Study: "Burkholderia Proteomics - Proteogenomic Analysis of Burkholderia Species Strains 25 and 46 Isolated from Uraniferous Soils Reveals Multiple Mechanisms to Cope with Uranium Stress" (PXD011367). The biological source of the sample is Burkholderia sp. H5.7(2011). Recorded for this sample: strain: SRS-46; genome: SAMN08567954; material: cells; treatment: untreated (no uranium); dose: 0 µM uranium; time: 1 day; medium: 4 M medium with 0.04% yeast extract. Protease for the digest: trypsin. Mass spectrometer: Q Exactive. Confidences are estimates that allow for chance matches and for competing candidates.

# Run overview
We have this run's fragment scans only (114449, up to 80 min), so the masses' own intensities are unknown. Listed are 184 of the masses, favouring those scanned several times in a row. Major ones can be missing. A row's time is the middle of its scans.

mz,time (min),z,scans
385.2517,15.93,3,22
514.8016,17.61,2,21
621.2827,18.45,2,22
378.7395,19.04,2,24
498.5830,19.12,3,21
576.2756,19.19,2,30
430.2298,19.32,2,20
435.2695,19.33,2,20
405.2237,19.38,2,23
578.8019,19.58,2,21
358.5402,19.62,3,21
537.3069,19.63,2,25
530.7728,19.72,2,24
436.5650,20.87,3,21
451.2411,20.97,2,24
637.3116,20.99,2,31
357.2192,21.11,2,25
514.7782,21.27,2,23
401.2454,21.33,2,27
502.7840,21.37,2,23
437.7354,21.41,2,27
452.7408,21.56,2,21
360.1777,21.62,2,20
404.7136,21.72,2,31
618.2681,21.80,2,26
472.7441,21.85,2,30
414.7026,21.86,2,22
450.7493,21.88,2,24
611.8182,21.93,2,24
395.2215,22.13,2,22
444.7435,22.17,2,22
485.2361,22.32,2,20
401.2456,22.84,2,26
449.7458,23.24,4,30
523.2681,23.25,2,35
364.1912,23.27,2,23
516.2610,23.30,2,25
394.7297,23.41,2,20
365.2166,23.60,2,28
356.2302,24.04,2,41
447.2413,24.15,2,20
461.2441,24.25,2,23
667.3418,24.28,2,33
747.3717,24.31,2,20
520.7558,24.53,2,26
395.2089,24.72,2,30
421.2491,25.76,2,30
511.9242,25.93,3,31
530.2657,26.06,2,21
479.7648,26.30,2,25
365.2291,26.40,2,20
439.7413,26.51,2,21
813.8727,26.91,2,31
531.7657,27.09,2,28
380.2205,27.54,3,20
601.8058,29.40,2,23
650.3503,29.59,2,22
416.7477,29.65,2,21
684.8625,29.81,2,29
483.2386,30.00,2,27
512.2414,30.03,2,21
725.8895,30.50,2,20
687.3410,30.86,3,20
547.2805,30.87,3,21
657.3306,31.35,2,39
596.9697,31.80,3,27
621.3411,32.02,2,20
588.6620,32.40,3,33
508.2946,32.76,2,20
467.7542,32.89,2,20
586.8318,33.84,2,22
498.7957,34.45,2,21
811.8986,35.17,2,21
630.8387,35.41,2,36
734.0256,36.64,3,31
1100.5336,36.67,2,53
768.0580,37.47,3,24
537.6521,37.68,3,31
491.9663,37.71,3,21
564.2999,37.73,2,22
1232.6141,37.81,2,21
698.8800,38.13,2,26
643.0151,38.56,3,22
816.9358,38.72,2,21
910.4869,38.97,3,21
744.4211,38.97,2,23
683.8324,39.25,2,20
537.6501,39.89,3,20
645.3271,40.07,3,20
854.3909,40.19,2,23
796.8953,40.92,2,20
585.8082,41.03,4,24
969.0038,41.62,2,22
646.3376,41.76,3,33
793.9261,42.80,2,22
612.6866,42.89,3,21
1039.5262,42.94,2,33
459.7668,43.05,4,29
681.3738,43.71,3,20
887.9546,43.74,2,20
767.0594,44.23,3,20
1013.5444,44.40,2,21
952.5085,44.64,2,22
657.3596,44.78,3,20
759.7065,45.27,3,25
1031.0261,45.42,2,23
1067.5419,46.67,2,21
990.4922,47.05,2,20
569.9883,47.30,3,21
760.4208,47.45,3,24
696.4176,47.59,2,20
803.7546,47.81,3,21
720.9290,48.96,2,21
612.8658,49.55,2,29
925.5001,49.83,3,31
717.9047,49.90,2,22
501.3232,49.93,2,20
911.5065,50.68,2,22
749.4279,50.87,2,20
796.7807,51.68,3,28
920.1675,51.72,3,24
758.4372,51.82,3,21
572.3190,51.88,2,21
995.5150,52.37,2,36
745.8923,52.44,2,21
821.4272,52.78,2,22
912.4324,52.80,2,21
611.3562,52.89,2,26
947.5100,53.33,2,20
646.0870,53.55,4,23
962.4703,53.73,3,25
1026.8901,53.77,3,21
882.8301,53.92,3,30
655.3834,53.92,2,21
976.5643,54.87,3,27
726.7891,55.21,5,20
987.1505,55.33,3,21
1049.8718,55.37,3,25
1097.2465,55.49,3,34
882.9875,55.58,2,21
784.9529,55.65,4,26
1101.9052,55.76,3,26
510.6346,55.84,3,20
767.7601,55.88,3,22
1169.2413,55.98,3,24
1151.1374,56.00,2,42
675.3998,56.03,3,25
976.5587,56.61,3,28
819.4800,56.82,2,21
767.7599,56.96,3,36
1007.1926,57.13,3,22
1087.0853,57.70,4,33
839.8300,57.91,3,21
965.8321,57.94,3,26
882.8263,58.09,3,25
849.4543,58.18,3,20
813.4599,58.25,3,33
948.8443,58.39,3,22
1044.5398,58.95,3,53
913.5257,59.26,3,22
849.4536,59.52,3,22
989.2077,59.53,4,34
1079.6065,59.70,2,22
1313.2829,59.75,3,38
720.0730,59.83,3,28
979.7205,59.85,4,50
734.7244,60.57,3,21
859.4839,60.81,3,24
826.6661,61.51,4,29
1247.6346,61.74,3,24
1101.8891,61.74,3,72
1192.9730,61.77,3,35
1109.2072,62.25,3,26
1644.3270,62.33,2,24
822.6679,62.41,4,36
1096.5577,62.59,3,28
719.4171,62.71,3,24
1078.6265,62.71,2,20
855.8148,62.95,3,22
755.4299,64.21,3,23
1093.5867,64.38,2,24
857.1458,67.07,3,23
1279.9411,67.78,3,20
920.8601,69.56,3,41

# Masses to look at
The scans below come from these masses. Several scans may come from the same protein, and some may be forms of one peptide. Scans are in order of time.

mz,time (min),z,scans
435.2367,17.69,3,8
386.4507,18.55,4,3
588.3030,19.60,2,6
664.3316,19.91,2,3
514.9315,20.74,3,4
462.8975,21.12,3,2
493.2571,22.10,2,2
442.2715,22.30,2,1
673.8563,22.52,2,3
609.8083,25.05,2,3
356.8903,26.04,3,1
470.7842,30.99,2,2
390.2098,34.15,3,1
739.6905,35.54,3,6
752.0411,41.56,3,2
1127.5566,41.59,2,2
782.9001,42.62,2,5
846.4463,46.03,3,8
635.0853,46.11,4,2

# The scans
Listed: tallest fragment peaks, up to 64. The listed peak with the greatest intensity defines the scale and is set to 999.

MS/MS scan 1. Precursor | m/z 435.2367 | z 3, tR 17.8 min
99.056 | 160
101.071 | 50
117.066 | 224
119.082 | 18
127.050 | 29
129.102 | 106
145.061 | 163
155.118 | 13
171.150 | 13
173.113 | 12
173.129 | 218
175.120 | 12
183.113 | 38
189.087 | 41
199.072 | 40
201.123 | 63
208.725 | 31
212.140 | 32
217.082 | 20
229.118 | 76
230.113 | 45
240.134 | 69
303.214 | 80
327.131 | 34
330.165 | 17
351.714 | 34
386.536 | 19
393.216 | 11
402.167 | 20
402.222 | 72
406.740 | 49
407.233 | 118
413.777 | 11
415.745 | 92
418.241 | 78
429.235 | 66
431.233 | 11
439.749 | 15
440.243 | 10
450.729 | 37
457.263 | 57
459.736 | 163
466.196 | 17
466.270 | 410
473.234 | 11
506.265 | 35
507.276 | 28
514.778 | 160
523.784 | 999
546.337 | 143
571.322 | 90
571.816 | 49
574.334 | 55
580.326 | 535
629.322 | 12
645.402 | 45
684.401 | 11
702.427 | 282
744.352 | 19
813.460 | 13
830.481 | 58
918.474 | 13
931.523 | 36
Likeliest peptide: GSLDTQGVKDRK (very high, 99%)
Source protein: Small ribosomal subunit protein uS12 (rpsL, A0A081V0Z1, Burkholderia cepacia)
Fragment annotation:
mz,ion
303.214,y2
418.241,y3
546.337,y4
645.402,y5
702.427,y6
351.714,y6++
830.481,y7
415.745,y7++
466.270,y8++
523.784,y9++
580.326,y10++
145.061,b2
129.102,y1-H2O
813.460,y7-NH3
406.740,y7-H2O++
407.233,y7-NH3++
457.263,y8-H2O++
514.778,y9-H2O++
571.322,y10-H2O++
571.816,y10-NH3++
127.050,b2-H2O
240.134,b3-H2O
117.066,a2
429.235,parent-H2O+++
173.129,int(SL-CO)
183.113,int(SL-H2O)
189.087,int(DT-CO)
199.072,int(DT-H2O)
201.123,int(SL)
217.082,int(DT)
229.118,int(LD)
230.113,int(TQ)
330.165,int(LDT)
101.071,immonium Q

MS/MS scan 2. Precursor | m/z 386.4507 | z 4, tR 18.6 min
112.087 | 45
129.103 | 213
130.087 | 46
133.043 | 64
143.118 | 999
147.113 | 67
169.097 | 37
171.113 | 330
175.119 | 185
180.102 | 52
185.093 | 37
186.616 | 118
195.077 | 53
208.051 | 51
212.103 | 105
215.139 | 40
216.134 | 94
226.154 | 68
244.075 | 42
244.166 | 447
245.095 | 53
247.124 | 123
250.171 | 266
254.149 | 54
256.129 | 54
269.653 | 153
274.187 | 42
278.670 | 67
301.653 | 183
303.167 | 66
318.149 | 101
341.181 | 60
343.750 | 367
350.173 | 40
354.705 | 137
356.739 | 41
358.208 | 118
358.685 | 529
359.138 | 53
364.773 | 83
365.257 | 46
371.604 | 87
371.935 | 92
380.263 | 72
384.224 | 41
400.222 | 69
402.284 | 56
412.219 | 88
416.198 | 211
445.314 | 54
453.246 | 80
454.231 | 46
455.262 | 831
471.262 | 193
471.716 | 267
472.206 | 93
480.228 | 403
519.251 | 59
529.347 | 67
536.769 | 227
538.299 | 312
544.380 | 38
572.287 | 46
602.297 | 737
Likeliest peptide: SKSPALQDC[Carbamidomethyl]PQRR (very high, 99%)
Source protein: Small ribosomal subunit protein uS12 (rpsL, A0A081V0Z1, Burkholderia cepacia)
Fragment annotation:
mz,ion
175.119,y1
278.670,y4++
358.685,y5++
416.198,y6++
480.228,y7++
536.769,y8++
572.287,y9++
216.134,b2
303.167,b3
400.222,b4
471.262,b5
350.173,y5-NH3++
471.716,y7-NH3++
453.246,b5-H2O
454.231,b5-NH3
256.129,int(SPA)
384.224,int(KSPA)
112.087,immonium R-NH3
133.043,immonium C(cam)

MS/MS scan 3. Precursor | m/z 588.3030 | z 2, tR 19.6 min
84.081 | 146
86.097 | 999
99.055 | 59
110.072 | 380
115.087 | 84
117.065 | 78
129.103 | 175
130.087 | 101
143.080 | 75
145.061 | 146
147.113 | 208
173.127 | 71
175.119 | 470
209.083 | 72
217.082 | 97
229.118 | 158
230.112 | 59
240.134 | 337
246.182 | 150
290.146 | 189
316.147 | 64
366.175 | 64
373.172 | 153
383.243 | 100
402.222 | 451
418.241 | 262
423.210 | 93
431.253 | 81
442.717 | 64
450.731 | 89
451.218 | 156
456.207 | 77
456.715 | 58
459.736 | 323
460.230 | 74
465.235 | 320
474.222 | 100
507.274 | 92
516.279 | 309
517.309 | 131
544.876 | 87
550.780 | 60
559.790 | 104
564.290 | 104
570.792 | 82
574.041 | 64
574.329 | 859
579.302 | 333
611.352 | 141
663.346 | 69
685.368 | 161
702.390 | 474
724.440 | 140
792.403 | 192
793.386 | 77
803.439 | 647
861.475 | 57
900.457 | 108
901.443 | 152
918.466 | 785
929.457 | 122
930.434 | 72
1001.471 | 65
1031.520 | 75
Relative to scan 1, the neutral mass is about 128.10 Da lighter. The peaks in common include scan 1's b2. Shifted by that mass: that scan's y2 to 175.119 (y1 here), y3 to 290.146 (y2 here), y4 to 418.241 (y3 here), y5 to 517.309 (y4 here), y6 to 574.329 (y5 here).
Likeliest peptide: GSLDTQGVKDR (very high, 99%)
Source protein: Small ribosomal subunit protein uS12 (rpsL, A0A081V0Z1, Burkholderia cepacia)
Fragment annotation:
mz,ion
175.119,y1
290.146,y2
418.241,y3
517.309,y4
574.329,y5
702.390,y6
803.439,y7
402.222,y7++
918.466,y8
459.736,y8++
516.279,y9++
559.790,y10++
145.061,b2
373.172,b4
474.222,b5
685.368,y6-NH3
900.457,y8-H2O
901.443,y8-NH3
450.731,y8-H2O++
451.218,y8-NH3++
507.274,y9-H2O++
240.134,b3-H2O
456.207,b5-H2O
117.065,a2
579.302,parent-H2O++
217.082,int(DT)
229.118,int(LD)
230.112,int(TQ)
84.081,immonium K-NH3
86.097,immonium L/I
Probably mixed in: AAGNHIVEHVK (2+, m/z 587.82): b2 143.080, y1 147.113, y2 246.182, y3 383.243, b6 564.290, y5 611.352, y6 724.440, b8 792.403, b9 929.457

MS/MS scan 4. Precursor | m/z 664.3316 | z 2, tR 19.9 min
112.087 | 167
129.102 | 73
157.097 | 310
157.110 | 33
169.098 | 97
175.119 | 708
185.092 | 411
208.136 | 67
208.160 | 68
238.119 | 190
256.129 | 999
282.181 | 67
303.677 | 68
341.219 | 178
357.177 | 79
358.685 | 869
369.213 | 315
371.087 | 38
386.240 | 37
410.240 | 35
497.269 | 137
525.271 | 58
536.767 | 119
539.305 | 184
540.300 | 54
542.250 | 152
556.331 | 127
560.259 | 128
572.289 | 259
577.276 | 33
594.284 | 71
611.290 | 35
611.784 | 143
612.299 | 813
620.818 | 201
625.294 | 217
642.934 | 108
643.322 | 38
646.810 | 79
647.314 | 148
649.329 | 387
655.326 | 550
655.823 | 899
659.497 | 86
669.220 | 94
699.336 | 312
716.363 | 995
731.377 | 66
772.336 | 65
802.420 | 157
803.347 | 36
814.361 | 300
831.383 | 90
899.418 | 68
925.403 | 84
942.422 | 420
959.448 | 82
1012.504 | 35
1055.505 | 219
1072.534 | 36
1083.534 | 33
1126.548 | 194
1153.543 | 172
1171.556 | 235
Relative to scan 2, this peptide measures about 215.13 Da lighter. Shared peaks include scan 2's y1, y5++, y8++ and y9++. Moved by the same mass: that scan's b4 to 185.092 (b2 here), b5 to 256.129 (b3 here).
Likeliest peptide: SPALQDC[Carbamidomethyl]PQRR (very high, 99%)
Source protein: Small ribosomal subunit protein uS12 (rpsL, A0A081V0Z1, Burkholderia cepacia)
Fragment annotation:
mz,ion
175.119,y1
556.331,y4
716.363,y5
358.685,y5++
831.383,y6
959.448,y7
1072.534,y8
536.767,y8++
572.289,y9++
620.818,y10++
185.092,b2
256.129,b3
369.213,b4
497.269,b5
612.299,b6
772.336,b7
1153.543,b10
577.276,b10++
157.110,y1-H2O
539.305,y4-NH3
699.336,y5-NH3
814.361,y6-NH3
942.422,y7-NH3
1055.505,y8-NH3
1126.548,y9-NH3
238.119,b3-H2O
594.284,b6-H2O
157.097,a2
341.219,a4
655.326,parent-H2O++
655.823,parent-NH3++
169.098,int(PA)
282.181,int(PAL)
357.177,int(LQD)
410.240,int(PALQ)
525.271,int(PALQD)
542.250,int(C[Carbamidomethyl]PQR)
112.087,immonium R-NH3

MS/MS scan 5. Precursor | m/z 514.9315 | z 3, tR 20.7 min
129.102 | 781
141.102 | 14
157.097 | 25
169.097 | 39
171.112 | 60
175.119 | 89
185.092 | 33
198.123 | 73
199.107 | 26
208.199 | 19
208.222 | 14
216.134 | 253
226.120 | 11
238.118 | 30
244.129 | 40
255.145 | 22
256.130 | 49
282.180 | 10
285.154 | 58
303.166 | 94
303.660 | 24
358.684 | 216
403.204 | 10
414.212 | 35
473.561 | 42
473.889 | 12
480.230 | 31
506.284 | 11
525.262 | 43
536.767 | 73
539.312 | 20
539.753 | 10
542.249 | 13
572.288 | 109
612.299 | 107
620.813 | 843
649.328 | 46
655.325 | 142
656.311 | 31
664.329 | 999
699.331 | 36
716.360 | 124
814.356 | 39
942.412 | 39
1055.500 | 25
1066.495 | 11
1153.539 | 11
Same neutral mass as scan 2, at another charge, but 2 min later. Recurring here: that scan's b2, b3, y1, y5++, y7++, y8++ and y9++.
Likeliest peptide: SKSPALQDC[Carbamidomethyl]PQRR (very high, 99%)
Source protein: Small ribosomal subunit protein uS12 (rpsL, A0A081V0Z1, Burkholderia cepacia)
Fragment annotation:
mz,ion
175.119,y1
716.360,y5
358.684,y5++
480.230,y7++
536.767,y8++
572.288,y9++
620.813,y10++
664.329,y11++
216.134,b2
303.166,b3
414.212,b8++
699.331,y5-NH3
814.356,y6-NH3
942.412,y7-NH3
1055.500,y8-NH3
612.299,y10-NH3++
655.325,y11-H2O++
198.123,b2-H2O
199.107,b2-NH3
285.154,b3-H2O
1066.495,b10-H2O
141.102,int(PA-CO)
157.097,int(SP-CO)
169.097,int(PA)
185.092,int(SP)
226.120,int(PQ)
238.118,int(SPA-H2O)
256.130,int(SPA)
282.180,int(PAL)
525.262,int(PALQD)
542.249,int(C[Carbamidomethyl]PQR)

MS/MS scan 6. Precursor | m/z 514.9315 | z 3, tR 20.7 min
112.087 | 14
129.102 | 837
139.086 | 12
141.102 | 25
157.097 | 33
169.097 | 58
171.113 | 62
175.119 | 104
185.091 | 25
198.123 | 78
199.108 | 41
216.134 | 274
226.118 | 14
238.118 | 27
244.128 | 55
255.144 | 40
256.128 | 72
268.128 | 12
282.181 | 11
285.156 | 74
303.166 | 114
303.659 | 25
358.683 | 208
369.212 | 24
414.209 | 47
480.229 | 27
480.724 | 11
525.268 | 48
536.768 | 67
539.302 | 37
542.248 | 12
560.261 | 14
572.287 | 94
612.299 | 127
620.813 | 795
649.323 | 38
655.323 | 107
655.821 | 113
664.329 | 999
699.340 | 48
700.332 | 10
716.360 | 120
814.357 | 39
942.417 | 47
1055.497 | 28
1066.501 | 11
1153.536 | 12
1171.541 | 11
Same precursor as scan 5 and at about the same time. The peaks in common include that scan's y1, y5, y5++, y7++, y8++, y9++, y10++ and y11++.
Likeliest peptide: SKSPALQDC[Carbamidomethyl]PQRR (very high, 99%)
Source protein: Small ribosomal subunit protein uS12 (rpsL, A0A081V0Z1, Burkholderia cepacia)
Fragment annotation:
mz,ion
175.119,y1
716.360,y5
358.683,y5++
480.229,y7++
536.768,y8++
572.287,y9++
620.813,y10++
414.209,y10+++
664.329,y11++
216.134,b2
303.166,b3
539.302,y4-NH3
699.340,y5-NH3
814.357,y6-NH3
942.417,y7-NH3
1055.497,y8-NH3
612.299,y10-NH3++
655.323,y11-H2O++
655.821,y11-NH3++
198.123,b2-H2O
199.108,b2-NH3
285.156,b3-H2O
1066.501,b10-H2O
141.102,int(PA-CO)
157.097,int(SP-CO)
169.097,int(PA)
185.091,int(SP)
226.118,int(PQ)
238.118,int(SPA-H2O)
256.128,int(SPA)
282.181,int(PAL)
369.212,int(SPAL)
525.268,int(PALQD)
542.248,int(C[Carbamidomethyl]PQR)
112.087,immonium R-NH3

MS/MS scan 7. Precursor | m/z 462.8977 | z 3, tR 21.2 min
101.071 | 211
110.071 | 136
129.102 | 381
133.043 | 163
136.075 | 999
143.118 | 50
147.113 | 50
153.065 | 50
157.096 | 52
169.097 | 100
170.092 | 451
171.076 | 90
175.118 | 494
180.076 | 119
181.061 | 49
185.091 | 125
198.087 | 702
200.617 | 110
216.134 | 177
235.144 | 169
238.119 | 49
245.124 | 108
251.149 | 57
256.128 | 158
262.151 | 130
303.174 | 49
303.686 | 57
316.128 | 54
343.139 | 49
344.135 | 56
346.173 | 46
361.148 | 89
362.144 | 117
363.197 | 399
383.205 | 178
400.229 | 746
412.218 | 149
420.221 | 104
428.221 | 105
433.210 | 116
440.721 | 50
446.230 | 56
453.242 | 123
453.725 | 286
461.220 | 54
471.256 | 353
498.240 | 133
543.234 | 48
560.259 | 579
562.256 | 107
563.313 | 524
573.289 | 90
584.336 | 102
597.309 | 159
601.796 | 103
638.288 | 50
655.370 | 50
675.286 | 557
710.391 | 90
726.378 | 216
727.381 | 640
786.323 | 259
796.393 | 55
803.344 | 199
Against scan 5, the neutral mass is about 156.10 Da lighter. Recurring here: that scan's b2 and y1. Shifted by that mass: that scan's y5 to 560.259 (y4 here).
Likeliest peptide: SKSPALQDC[Carbamidomethyl]PQR (very high, 99%)
Source protein: Small ribosomal subunit protein uS12 (rpsL, A0A081V0Z1, Burkholderia cepacia)
Fragment annotation:
mz,ion
175.118,y1
303.174,y2
400.229,y3
200.617,y3++
560.259,y4
675.286,y5
803.344,y6
216.134,b2
471.256,b5
584.336,b6
383.205,y3-NH3
543.234,y4-NH3
786.323,y6-NH3
453.242,b5-H2O
238.119,int(SPA-H2O)
256.128,int(SPA)
101.071,immonium Q
133.043,immonium C(cam)

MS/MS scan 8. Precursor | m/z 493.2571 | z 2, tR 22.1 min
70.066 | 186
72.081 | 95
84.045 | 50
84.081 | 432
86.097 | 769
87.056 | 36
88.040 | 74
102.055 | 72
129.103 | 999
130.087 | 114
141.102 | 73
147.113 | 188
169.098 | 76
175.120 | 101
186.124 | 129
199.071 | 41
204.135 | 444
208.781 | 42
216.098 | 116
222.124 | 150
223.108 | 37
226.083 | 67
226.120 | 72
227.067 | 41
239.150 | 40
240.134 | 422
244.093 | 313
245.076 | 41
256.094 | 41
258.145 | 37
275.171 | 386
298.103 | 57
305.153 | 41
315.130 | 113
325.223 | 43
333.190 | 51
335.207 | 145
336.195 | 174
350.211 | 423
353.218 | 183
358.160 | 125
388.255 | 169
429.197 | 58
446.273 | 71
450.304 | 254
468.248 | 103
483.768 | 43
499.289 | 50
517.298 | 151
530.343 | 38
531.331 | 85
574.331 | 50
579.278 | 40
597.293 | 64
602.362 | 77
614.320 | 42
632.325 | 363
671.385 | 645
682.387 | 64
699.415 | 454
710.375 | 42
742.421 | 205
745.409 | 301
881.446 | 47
Likeliest peptide: NEAPQITGR (very high, 99%)
Source protein: GTP cyclohydrolase 1 type 2 homolog (WI38_27860, A0A102KXX5, Burkholderia ubonensis)
Fragment annotation:
mz,ion
175.120,y1
333.190,y3
446.273,y4
574.331,y5
671.385,y6
336.195,y6++
742.421,y7
244.093,b2
315.130,b3
226.083,b2-H2O
227.067,b2-NH3
298.103,b3-NH3
87.056,a1
216.098,a2
70.066,immonium P
84.045,immonium E-H2O
86.097,immonium L/I
102.055,immonium E

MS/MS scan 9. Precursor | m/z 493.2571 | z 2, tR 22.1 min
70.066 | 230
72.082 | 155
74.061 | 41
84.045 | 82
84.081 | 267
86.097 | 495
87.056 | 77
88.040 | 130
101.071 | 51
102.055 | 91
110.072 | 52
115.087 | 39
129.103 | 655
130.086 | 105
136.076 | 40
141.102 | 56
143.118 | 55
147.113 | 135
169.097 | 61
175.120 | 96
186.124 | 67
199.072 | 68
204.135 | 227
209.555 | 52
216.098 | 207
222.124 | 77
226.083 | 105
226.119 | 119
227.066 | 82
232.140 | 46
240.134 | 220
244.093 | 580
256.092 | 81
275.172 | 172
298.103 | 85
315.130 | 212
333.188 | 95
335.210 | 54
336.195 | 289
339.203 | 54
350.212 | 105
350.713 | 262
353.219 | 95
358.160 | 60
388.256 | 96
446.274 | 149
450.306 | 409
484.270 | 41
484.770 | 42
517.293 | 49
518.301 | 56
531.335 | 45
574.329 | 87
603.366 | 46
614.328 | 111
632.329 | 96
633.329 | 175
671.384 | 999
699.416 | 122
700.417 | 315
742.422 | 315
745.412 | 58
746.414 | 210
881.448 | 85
The same precursor as scan 8 and at about the same time. Shared peaks include scan 8's b3, y1, y3, y4, y5, y6, y6++ and y7.
Likeliest peptide: NEAPQITGR (very high, 99%)
Source protein: GTP cyclohydrolase 1 type 2 homolog (WI38_27860, A0A102KXX5, Burkholderia ubonensis)
Fragment annotation:
mz,ion
175.120,y1
232.140,y2
333.188,y3
446.274,y4
574.329,y5
671.384,y6
336.195,y6++
742.422,y7
244.093,b2
315.130,b3
226.083,b2-H2O
227.066,b2-NH3
298.103,b3-NH3
87.056,a1
216.098,a2
141.102,int(AP-CO)
169.097,int(AP)
226.119,int(PQ)
339.203,int(PQI)
70.066,immonium P
74.061,immonium T
84.045,immonium E-H2O
86.097,immonium L/I
101.071,immonium Q
102.055,immonium E

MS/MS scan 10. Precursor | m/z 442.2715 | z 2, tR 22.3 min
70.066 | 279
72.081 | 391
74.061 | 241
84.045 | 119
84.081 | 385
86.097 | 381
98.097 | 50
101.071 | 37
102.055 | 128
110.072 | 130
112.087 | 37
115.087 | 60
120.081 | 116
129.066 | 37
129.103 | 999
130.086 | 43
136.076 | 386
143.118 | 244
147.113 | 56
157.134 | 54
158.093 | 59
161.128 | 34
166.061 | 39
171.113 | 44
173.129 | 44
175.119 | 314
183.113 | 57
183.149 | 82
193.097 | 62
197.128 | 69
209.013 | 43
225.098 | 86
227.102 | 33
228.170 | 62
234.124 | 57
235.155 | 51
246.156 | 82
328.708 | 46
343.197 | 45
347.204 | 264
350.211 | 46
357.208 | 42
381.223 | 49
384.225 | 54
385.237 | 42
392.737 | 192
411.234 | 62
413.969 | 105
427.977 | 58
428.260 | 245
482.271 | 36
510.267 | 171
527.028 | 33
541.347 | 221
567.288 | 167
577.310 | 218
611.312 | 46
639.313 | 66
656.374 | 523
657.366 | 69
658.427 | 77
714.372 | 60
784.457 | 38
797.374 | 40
Likeliest peptide: VKDLPGVR (moderate, 80%) or none of these (very low, 20%)
Source protein: Small ribosomal subunit protein uS12 (rpsL, A0A081V0Z1, Burkholderia cepacia), if the peptide is right
Fragment annotation:
mz,ion
175.119,y1
428.260,y4
541.347,y5
656.374,y6
784.457,y7
392.737,y7++
228.170,b2
343.197,b3
158.093,y1-NH3
411.234,y4-NH3
384.225,y7-NH3++
70.066,immonium P
72.081,immonium V
84.081,immonium K-NH3
86.097,immonium L/I
112.087,immonium R-NH3

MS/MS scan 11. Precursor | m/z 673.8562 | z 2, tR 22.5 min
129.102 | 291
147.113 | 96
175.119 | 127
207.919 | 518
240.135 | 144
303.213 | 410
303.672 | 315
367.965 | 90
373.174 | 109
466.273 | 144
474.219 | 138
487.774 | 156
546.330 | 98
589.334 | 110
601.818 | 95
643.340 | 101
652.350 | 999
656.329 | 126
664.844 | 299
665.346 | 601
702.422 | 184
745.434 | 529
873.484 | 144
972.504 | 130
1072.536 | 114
Compared with scan 1, this peptide measures about 43.01 Da heavier. The peaks in common include that scan's y2. Shifted by that mass, divided by the ion's charge: that scan's y4 to 589.334, y6 to 745.434, y7 to 873.484, y8++ to 487.774, y10++ to 601.818.
Likeliest peptide: GSLDTQGVK[Carbamyl]DRK (high, 90%)
Source protein: Small ribosomal subunit protein uS12 (rpsL, A0A081V0Z1, Burkholderia cepacia)
Fragment annotation:
mz,ion
147.113,y1
303.213,y2
589.334,y4
745.434,y6
873.484,y7
487.774,y8++
601.818,y10++
373.174,b4
474.219,b5
129.102,y1-H2O
1072.536,y9-NH3
240.135,b3-H2O
664.844,parent-H2O++
665.346,parent-NH3++

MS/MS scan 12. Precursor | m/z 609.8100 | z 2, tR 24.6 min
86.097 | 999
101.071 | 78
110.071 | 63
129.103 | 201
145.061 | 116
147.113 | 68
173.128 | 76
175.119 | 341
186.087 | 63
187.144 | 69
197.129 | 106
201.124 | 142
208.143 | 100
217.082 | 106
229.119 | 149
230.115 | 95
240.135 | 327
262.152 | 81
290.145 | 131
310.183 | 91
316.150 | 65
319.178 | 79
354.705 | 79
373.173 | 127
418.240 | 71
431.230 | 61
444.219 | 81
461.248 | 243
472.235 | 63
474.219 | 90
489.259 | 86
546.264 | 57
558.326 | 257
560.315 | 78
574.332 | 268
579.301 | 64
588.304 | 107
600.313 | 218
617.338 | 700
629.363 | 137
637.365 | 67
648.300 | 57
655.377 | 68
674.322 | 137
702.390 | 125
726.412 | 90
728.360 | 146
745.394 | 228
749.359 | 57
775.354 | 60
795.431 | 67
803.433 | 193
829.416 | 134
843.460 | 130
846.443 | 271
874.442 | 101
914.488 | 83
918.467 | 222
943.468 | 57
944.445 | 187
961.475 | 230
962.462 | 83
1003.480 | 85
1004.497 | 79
Compared with scan 3, the neutral mass is about 43.01 Da heavier. Shared peaks include that scan's b2, b4, b5, y1 and y2. Moved by the same mass: that scan's y3 to 461.248, y4 to 560.315, y5 to 617.338, y6 to 745.394, y7 to 846.443.
Likeliest peptide: GSLDTQGVK[Carbamyl]DR (high, 90%)
Source protein: Small ribosomal subunit protein uS12 (rpsL, A0A081V0Z1, Burkholderia cepacia)
Fragment annotation:
mz,ion
175.119,y1
290.145,y2
461.248,y3
560.315,y4
617.338,y5
745.394,y6
846.443,y7
961.475,y8
145.061,b2
373.173,b4
474.219,b5
444.219,y3-NH3
600.313,y5-NH3
829.416,y7-NH3
943.468,y8-H2O
944.445,y8-NH3
472.235,y8-H2O++
240.135,b3-H2O
173.128,int(SL-CO)
186.087,int(QG)
201.124,int(SL)
217.082,int(DT)
229.119,int(LD)
230.115,int(TQ)
316.150,int(SLD)
86.097,immonium L/I
101.071,immonium Q

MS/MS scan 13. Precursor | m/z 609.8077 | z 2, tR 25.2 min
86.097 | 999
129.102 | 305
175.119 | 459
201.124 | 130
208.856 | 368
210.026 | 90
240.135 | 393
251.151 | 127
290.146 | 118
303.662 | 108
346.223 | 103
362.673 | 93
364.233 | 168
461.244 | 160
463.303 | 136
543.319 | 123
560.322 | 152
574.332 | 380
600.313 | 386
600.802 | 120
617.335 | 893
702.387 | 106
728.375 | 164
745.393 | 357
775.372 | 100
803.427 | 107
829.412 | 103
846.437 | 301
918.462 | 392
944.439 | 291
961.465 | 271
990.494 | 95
The same precursor as scan 12. Shared peaks include scan 12's y1, y2, y3, y4, y5, y6, y7 and y8.
Likeliest peptide: GSLDTQGVK[Carbamyl]DR (high, 90%)
Source protein: Small ribosomal subunit protein uS12 (rpsL, A0A081V0Z1, Burkholderia cepacia)
Fragment annotation:
mz,ion
175.119,y1
290.146,y2
461.244,y3
560.322,y4
617.335,y5
745.393,y6
846.437,y7
961.465,y8
600.313,y5-NH3
728.375,y6-NH3
829.412,y7-NH3
944.439,y8-NH3
240.135,b3-H2O
600.802,parent-H2O++
201.124,int(SL)
86.097,immonium L/I

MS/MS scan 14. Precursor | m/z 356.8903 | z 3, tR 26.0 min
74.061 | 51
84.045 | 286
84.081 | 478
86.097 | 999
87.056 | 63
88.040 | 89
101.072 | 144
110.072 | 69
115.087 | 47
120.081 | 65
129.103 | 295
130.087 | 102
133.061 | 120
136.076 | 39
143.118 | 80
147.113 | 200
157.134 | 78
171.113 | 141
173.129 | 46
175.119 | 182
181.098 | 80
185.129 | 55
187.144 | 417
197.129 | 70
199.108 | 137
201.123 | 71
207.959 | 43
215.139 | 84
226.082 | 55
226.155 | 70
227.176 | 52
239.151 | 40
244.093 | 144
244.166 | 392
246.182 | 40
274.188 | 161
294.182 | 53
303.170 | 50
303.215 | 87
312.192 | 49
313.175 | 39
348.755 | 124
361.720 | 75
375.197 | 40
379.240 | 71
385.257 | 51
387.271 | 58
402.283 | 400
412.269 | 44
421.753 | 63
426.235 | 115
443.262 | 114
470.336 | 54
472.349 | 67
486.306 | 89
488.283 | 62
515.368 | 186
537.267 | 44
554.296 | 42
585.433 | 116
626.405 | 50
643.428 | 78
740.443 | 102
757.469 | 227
Likeliest peptide: PTINQLVRK (very high, 99%)
Source protein: Small ribosomal subunit protein uS12 (rpsL, A0A081V0Z1, Burkholderia cepacia)
Fragment annotation:
mz,ion
147.113,y1
74.061,y1++
303.215,y2
402.283,y3
515.368,y4
643.428,y5
757.469,y6
379.240,y6++
486.306,y8++
199.108,b2
312.192,b3
426.235,b4
554.296,b5
129.103,y1-H2O
130.087,y1-NH3
385.257,y3-NH3
626.405,y5-NH3
740.443,y6-NH3
181.098,b2-H2O
294.182,b3-H2O
537.267,b5-NH3
171.113,a2
187.144,int(TI-CO)
197.129,int(TI-H2O)
215.139,int(TI)
84.045,immonium Q-NH3
84.081,immonium K-NH3
86.097,immonium L/I
87.056,immonium N
101.072,immonium Q

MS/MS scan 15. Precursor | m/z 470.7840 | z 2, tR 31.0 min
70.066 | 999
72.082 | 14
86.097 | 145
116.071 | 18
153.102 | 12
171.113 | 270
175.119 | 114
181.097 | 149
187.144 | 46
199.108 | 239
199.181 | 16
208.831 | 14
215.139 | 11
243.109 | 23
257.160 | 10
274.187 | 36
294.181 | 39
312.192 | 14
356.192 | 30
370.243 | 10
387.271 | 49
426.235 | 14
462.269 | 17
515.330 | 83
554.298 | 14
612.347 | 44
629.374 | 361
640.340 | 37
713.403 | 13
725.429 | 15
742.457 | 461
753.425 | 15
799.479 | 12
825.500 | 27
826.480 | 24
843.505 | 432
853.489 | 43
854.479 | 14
Against scan 14, this peptide measures about 128.10 Da lighter. The peaks in common include scan 14's b2, b3, b4 and b5. Shifted by that mass: that scan's y2 to 175.119 (y1 here), y3 to 274.187 (y2 here), y4 to 387.271 (y3 here), y5 to 515.330 (y4 here), y6 to 629.374 (y5 here).
Likeliest peptide: PTINQLVR (very high, 99%)
Source protein: Small ribosomal subunit protein uS12 (rpsL, A0A081V0Z1, Burkholderia cepacia)
Fragment annotation:
mz,ion
175.119,y1
274.187,y2
387.271,y3
515.330,y4
629.374,y5
742.457,y6
843.505,y7
199.108,b2
312.192,b3
426.235,b4
554.298,b5
257.160,y2-NH3
370.243,y3-NH3
612.347,y5-NH3
725.429,y6-NH3
825.500,y7-H2O
826.480,y7-NH3
181.097,b2-H2O
294.181,b3-H2O
171.113,a2
462.269,parent-NH3++
187.144,int(TI-CO)
215.139,int(TI)
243.109,int(NQ)
356.192,int(INQ)
70.066,immonium P
72.082,immonium V
86.097,immonium L/I

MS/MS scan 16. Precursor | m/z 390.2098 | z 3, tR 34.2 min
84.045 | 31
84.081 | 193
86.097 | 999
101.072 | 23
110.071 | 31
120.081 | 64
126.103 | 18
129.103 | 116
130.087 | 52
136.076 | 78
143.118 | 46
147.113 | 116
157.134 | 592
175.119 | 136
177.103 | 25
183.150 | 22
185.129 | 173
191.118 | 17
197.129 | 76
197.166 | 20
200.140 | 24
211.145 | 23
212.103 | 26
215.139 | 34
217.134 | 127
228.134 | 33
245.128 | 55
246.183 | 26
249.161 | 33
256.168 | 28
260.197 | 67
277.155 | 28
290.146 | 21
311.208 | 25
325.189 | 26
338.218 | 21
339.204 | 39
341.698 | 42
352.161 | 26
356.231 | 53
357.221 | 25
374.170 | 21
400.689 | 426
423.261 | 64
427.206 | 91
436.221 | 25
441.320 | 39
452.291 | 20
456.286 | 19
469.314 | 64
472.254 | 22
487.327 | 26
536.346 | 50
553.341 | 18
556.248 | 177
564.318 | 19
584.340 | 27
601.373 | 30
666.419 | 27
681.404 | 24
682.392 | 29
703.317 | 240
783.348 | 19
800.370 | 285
Likeliest peptide: ALAIPFEHDR (very high, 99%)
Source protein: D-glycero-beta-D-manno-heptose 1-phosphate adenylyltransferase (rfaE2, A0A8I1AXY3, Burkholderia cepacia)
Fragment annotation:
mz,ion
175.119,y1
290.146,y2
427.206,y3
556.248,y4
703.317,y5
352.161,y5++
800.370,y6
400.689,y6++
185.129,b2
256.168,b3
783.348,y6-NH3
157.134,a2
183.150,int(IP-CO)
211.145,int(IP)
217.134,int(PF-CO)
245.128,int(PF)
374.170,int(PFE)
84.045,immonium E-H2O
86.097,immonium L/I
110.071,immonium H
120.081,immonium F

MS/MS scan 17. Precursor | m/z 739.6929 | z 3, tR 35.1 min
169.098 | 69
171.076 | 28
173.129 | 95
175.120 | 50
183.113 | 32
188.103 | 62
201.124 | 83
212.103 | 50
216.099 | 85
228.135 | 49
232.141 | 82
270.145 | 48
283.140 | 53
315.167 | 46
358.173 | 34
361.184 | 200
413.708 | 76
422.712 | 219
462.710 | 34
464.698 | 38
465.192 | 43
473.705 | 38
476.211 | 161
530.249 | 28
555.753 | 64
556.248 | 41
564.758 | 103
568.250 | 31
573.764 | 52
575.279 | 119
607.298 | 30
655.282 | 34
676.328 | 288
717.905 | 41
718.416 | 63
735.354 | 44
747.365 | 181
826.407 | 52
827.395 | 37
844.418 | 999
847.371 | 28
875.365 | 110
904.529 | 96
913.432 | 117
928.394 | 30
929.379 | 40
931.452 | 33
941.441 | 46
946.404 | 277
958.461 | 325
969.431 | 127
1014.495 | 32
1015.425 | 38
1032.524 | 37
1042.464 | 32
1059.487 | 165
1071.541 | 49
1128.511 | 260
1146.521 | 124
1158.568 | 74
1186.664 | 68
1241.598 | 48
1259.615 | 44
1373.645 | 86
Likeliest peptide: unidentified

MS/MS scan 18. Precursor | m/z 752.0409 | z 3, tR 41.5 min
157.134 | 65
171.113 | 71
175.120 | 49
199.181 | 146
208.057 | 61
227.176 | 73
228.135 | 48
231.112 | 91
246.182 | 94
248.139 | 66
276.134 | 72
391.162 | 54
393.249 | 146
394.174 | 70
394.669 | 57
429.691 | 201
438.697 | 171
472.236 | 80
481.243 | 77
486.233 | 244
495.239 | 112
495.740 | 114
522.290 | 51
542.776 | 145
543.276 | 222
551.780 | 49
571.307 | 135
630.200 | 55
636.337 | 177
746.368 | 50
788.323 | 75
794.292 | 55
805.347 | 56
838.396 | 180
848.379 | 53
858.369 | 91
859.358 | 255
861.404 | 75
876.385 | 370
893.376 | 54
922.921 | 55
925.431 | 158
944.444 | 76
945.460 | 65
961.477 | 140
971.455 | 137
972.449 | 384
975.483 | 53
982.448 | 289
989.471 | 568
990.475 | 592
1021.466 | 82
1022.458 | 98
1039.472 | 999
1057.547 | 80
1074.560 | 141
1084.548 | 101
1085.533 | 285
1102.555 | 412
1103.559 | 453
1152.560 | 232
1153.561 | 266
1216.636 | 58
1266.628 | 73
Likeliest peptide: QFEERDAILLGGSSDNEFVK (very high, 99%)
Source protein: Alkyl hydroperoxide reductase C (BGV66_22620, A0A104RU75, Burkholderia ubonensis)
Fragment annotation:
mz,ion
246.182,y2
393.249,y3
522.290,y4
636.337,y5
838.396,y7
925.431,y8
982.448,y9
1039.472,y10
1152.560,y11
276.134,b2
805.347,b6
876.385,b7
438.697,b7++
989.471,b8
495.239,b8++
1102.555,b9
551.780,b9++
1021.466,y10-H2O
788.323,b6-NH3
394.174,b6-H2O++
394.669,b6-NH3++
858.369,b7-H2O
859.358,b7-NH3
429.691,b7-H2O++
971.455,b8-H2O
972.449,b8-NH3
486.233,b8-H2O++
1084.548,b9-H2O
1085.533,b9-NH3
542.776,b9-H2O++
922.921,b17-NH3++
248.139,a2
961.477,a8
1074.560,a9
746.368,parent-NH3+++
171.113,int(LG)
199.181,int(IL-CO)
227.176,int(IL)
228.135,int(LGG)
391.162,int(NEF)
495.740,b8++ M+1
990.475,b8 M+1
1103.559,b9 M+1
1153.561,y11 M+1

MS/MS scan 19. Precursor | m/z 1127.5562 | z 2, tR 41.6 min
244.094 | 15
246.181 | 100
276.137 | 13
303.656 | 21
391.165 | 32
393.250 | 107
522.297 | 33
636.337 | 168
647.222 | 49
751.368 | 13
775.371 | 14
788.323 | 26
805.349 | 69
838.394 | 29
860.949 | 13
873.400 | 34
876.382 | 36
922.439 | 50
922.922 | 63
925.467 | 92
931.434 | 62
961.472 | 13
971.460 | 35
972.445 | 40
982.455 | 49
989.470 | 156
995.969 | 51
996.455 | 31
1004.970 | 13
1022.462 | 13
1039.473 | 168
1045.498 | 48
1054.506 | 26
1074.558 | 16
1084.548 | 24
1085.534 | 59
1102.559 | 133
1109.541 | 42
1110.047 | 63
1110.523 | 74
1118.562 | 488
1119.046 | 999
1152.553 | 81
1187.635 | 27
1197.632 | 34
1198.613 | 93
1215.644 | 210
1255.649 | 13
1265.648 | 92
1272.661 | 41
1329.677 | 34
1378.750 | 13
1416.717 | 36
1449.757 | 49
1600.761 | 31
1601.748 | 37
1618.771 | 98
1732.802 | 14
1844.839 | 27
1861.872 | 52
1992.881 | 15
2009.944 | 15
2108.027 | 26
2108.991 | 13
The same neutral mass as scan 18, in a different charge state and at about the same time. Recurring here: that scan's y2, y3, y4, y5, y7, y9, y10 and y11.
Likeliest peptide: QFEERDAILLGGSSDNEFVK (very high, 99%)
Source protein: Alkyl hydroperoxide reductase C (BGV66_22620, A0A104RU75, Burkholderia ubonensis)
Fragment annotation:
mz,ion
246.181,y2
393.250,y3
522.297,y4
636.337,y5
751.368,y6
838.394,y7
982.455,y9
1039.473,y10
1152.553,y11
1265.648,y12
1449.757,y14
860.949,y16++
925.467,y17++
276.137,b2
805.349,b6
876.382,b7
989.470,b8
1102.559,b9
1215.644,b10
1272.661,b11
1329.677,b12
1416.717,b13
1618.771,b15
1732.802,b16
1861.872,b17
931.434,b17++
1004.970,b18++
2108.027,b19
1054.506,b19++
1022.462,y10-NH3
2108.991,y19-NH3
788.323,b6-NH3
971.460,b8-H2O
972.445,b8-NH3
1084.548,b9-H2O
1085.534,b9-NH3
1197.632,b10-H2O
1198.613,b10-NH3
1255.649,b11-NH3
1600.761,b15-H2O
1601.748,b15-NH3
1844.839,b17-NH3
922.439,b17-H2O++
922.922,b17-NH3++
995.969,b18-H2O++
996.455,b18-NH3++
1045.498,b19-H2O++
961.472,a8
1074.558,a9
1118.562,parent-H2O++
1119.046,parent-NH3++
244.094,int(NE)
391.165,int(NEF)

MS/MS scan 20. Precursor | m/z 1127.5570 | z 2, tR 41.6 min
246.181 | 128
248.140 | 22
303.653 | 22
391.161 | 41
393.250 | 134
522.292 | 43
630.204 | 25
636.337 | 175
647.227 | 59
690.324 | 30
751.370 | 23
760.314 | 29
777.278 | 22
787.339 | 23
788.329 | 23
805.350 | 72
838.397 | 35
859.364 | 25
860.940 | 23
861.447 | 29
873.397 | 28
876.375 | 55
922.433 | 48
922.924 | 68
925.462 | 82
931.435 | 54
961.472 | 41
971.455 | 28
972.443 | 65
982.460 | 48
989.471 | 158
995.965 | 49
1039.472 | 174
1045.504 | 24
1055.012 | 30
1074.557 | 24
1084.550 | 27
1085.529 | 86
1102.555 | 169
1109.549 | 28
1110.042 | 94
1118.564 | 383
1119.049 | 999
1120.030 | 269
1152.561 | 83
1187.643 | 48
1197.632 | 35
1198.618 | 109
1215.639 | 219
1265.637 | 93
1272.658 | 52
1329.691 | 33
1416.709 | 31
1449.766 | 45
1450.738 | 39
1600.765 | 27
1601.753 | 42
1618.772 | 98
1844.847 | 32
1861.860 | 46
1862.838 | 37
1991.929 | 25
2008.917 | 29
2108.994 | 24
The same neutral mass as scan 18, in a different charge state and at about the same time. The peaks in common include scan 18's y2, y3, y4, y5, y7, y9, y10 and y11.
Likeliest peptide: QFEERDAILLGGSSDNEFVK (very high, 99%)
Source protein: Alkyl hydroperoxide reductase C (BGV66_22620, A0A104RU75, Burkholderia ubonensis)
Fragment annotation:
mz,ion
246.181,y2
393.250,y3
522.292,y4
636.337,y5
751.370,y6
838.397,y7
982.460,y9
1039.472,y10
1152.561,y11
1265.637,y12
1449.766,y14
860.940,y16++
925.462,y17++
690.324,b5
805.350,b6
876.375,b7
989.471,b8
1102.555,b9
1215.639,b10
1272.658,b11
1329.691,b12
1416.709,b13
1618.772,b15
1861.860,b17
931.435,b17++
2008.917,b18
2108.994,y19-NH3
1055.012,y19-NH3++
787.339,b6-H2O
788.329,b6-NH3
859.364,b7-NH3
971.455,b8-H2O
972.443,b8-NH3
1084.550,b9-H2O
1085.529,b9-NH3
1197.632,b10-H2O
1198.618,b10-NH3
1600.765,b15-H2O
1601.753,b15-NH3
1844.847,b17-NH3
922.433,b17-H2O++
922.924,b17-NH3++
995.965,b18-H2O++
1045.504,b19-H2O++
248.140,a2
961.472,a8
1074.557,a9
1187.643,a10
1118.564,parent-H2O++
1119.049,parent-NH3++
391.161,int(NEF)
861.447,y16++ M+1

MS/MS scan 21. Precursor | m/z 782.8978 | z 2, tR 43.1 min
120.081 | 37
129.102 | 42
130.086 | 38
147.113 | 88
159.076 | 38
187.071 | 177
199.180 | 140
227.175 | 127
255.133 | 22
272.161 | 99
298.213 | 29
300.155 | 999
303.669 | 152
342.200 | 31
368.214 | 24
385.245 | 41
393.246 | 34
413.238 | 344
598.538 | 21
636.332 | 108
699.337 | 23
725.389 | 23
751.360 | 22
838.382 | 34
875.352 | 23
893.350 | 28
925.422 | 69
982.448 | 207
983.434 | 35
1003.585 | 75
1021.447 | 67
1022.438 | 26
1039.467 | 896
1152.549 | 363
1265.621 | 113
Compared with scan 19, this peptide measures about 689.32 Da lighter. The peaks in common include that scan's y3, y5, y6, y9, y10, y11 and y12. Moved by the same mass: that scan's b7 to 187.071 (b2 here), b8 to 300.155 (b3 here), b9 to 413.238 (b4 here).
Likeliest peptide: DAILLGGSSDNEFVK (very high, 99%)
Source protein: Alkyl hydroperoxide reductase C (BGV66_22620, A0A104RU75, Burkholderia ubonensis)
Fragment annotation:
mz,ion
147.113,y1
393.246,y3
636.332,y5
751.360,y6
925.422,y8
982.448,y9
1039.467,y10
1152.549,y11
1265.621,y12
187.071,b2
300.155,b3
413.238,b4
129.102,y1-H2O
130.086,y1-NH3
1021.447,y10-H2O
1022.438,y10-NH3
159.076,a2
272.161,a3
385.245,a4
199.180,int(IL-CO)
227.175,int(IL)
298.213,int(AIL)
120.081,immonium F

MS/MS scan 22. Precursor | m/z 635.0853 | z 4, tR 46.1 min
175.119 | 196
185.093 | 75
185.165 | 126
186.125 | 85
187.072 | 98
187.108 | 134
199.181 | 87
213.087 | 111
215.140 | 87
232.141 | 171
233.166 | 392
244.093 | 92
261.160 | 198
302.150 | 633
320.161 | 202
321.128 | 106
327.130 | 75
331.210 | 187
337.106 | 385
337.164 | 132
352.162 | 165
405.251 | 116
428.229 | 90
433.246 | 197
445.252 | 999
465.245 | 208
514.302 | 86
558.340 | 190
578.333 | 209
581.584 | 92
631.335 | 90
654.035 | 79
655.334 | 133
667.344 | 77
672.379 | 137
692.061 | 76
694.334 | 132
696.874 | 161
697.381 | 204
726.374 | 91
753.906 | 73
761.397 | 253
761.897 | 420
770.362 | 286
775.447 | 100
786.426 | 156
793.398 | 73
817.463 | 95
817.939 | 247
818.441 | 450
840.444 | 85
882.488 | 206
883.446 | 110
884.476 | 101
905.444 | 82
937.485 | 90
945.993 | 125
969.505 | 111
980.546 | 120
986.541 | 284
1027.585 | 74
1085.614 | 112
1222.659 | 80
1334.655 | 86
Likeliest peptide: ATFIVDPDNTIQHVSINNLNVGR (very high, 99%)
Source protein: Alkyl hydroperoxide reductase C (BGV66_22620, A0A104RU75, Burkholderia ubonensis)
Fragment annotation:
mz,ion
175.119,y1
232.141,y2
331.210,y3
445.252,y4
558.340,y5
672.379,y6
786.426,y7
986.541,y9
1085.614,y10
1222.659,y11
945.993,y17++
320.161,b3
433.246,b4
428.229,y4-NH3
882.488,y8-NH3
969.505,y9-NH3
937.485,y17-NH3++
302.150,b3-H2O
514.302,b5-H2O
405.251,a4
185.093,int(DP-CO)
187.108,int(VS)
213.087,int(DP)
215.140,int(TI)
233.166,int(FI-CO)
261.160,int(FI)
327.130,int(PDN)

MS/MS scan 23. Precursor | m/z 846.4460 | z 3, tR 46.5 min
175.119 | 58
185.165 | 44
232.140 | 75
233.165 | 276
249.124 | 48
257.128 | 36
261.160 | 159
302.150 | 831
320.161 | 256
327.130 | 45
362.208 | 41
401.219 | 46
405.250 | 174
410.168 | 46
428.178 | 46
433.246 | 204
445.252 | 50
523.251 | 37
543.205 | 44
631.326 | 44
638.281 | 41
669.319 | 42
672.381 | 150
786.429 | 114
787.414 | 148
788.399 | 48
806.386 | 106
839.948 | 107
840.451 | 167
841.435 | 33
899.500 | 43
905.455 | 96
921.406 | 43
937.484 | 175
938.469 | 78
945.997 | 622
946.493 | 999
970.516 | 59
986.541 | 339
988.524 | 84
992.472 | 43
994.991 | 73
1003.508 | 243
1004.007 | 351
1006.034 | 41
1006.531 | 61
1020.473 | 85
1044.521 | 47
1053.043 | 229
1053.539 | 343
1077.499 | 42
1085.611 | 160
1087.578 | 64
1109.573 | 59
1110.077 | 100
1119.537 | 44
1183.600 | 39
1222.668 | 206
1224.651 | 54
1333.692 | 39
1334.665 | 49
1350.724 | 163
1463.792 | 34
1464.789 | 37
The same neutral mass as scan 22, in a different charge state and at about the same time. Recurring here: that scan's y2, y4, y6, y7, y9, y10, y11 and y17++.
Likeliest peptide: ATFIVDPDNTIQHVSINNLNVGR (very high, 99%)
Source protein: Alkyl hydroperoxide reductase C (BGV66_22620, A0A104RU75, Burkholderia ubonensis)
Fragment annotation:
mz,ion
175.119,y1
232.140,y2
445.252,y4
672.381,y6
786.429,y7
899.500,y8
986.541,y9
1085.611,y10
1222.668,y11
1350.724,y12
839.948,y15++
945.997,y17++
1003.508,y18++
1053.043,y19++
1109.573,y20++
320.161,b3
433.246,b4
1333.692,y12-NH3
937.484,y17-NH3++
994.991,y18-NH3++
1044.521,y19-NH3++
1224.651,y22-H2O++
302.150,b3-H2O
405.250,a4
233.165,int(FI-CO)
249.124,int(TF)
261.160,int(FI)
327.130,int(PDN)
362.208,int(TFI)
428.178,int(PDNT)
669.319,int(PDNTIQ)
840.451,y15++ M+1
946.493,y17++ M+1
1004.007,y18++ M+1
1053.539,y19++ M+1
1110.077,y20++ M+1

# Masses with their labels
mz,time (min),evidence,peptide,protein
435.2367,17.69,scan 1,GSLDTQGVKDRK,rpsL
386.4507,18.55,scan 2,SKSPALQDC[Carbamidomethyl]PQRR,rpsL
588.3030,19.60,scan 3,GSLDTQGVKDR,rpsL
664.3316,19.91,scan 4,SPALQDC[Carbamidomethyl]PQRR,rpsL
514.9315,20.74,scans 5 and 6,SKSPALQDC[Carbamidomethyl]PQRR,rpsL
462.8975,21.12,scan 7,SKSPALQDC[Carbamidomethyl]PQR,rpsL
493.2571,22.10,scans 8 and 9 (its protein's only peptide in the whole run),NEAPQITGR,GTP cyclohydrolase 1 type 2 homolog (A0A102KXX5) (rests on one peptide)
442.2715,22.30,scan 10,VKDLPGVR (uncertain),"rpsL, if the peptide is right"
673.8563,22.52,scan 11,GSLDTQGVK[Carbamyl]DRK,rpsL
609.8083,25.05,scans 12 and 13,GSLDTQGVK[Carbamyl]DR,rpsL
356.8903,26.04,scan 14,PTINQLVRK,rpsL
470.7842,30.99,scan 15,PTINQLVR,rpsL
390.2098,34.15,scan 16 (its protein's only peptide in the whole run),ALAIPFEHDR,rfaE2 (rests on one peptide)
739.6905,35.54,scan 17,unknown,-
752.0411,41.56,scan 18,QFEERDAILLGGSSDNEFVK,Alkyl hydroperoxide reductase C (A0A104RU75)
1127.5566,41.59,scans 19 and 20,QFEERDAILLGGSSDNEFVK,Alkyl hydroperoxide reductase C (A0A104RU75)
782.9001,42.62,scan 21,DAILLGGSSDNEFVK,Alkyl hydroperoxide reductase C (A0A104RU75)
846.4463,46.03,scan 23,ATFIVDPDNTIQHVSINNLNVGR,Alkyl hydroperoxide reductase C (A0A104RU75)
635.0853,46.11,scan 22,ATFIVDPDNTIQHVSINNLNVGR,Alkyl hydroperoxide reductase C (A0A104RU75)

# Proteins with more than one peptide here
- Scans 1, 2, 3, 4, 5, 6, 7, 11, 12, 13, 14 and 15: 7 peptides of Small ribosomal subunit protein uS12 (rpsL, A0A081V0Z1, Burkholderia cepacia). These scans cover residues 2-10, 19-31 and 100-111 of its 126 residues. Scan 10 may belong here too.
- Scans 18, 19, 20, 21, 22 and 23: 3 peptides of Alkyl hydroperoxide reductase C (BGV66_22620, A0A104RU75, Burkholderia ubonensis). These scans cover residues 70-89 and 131-153 of its 182 residues.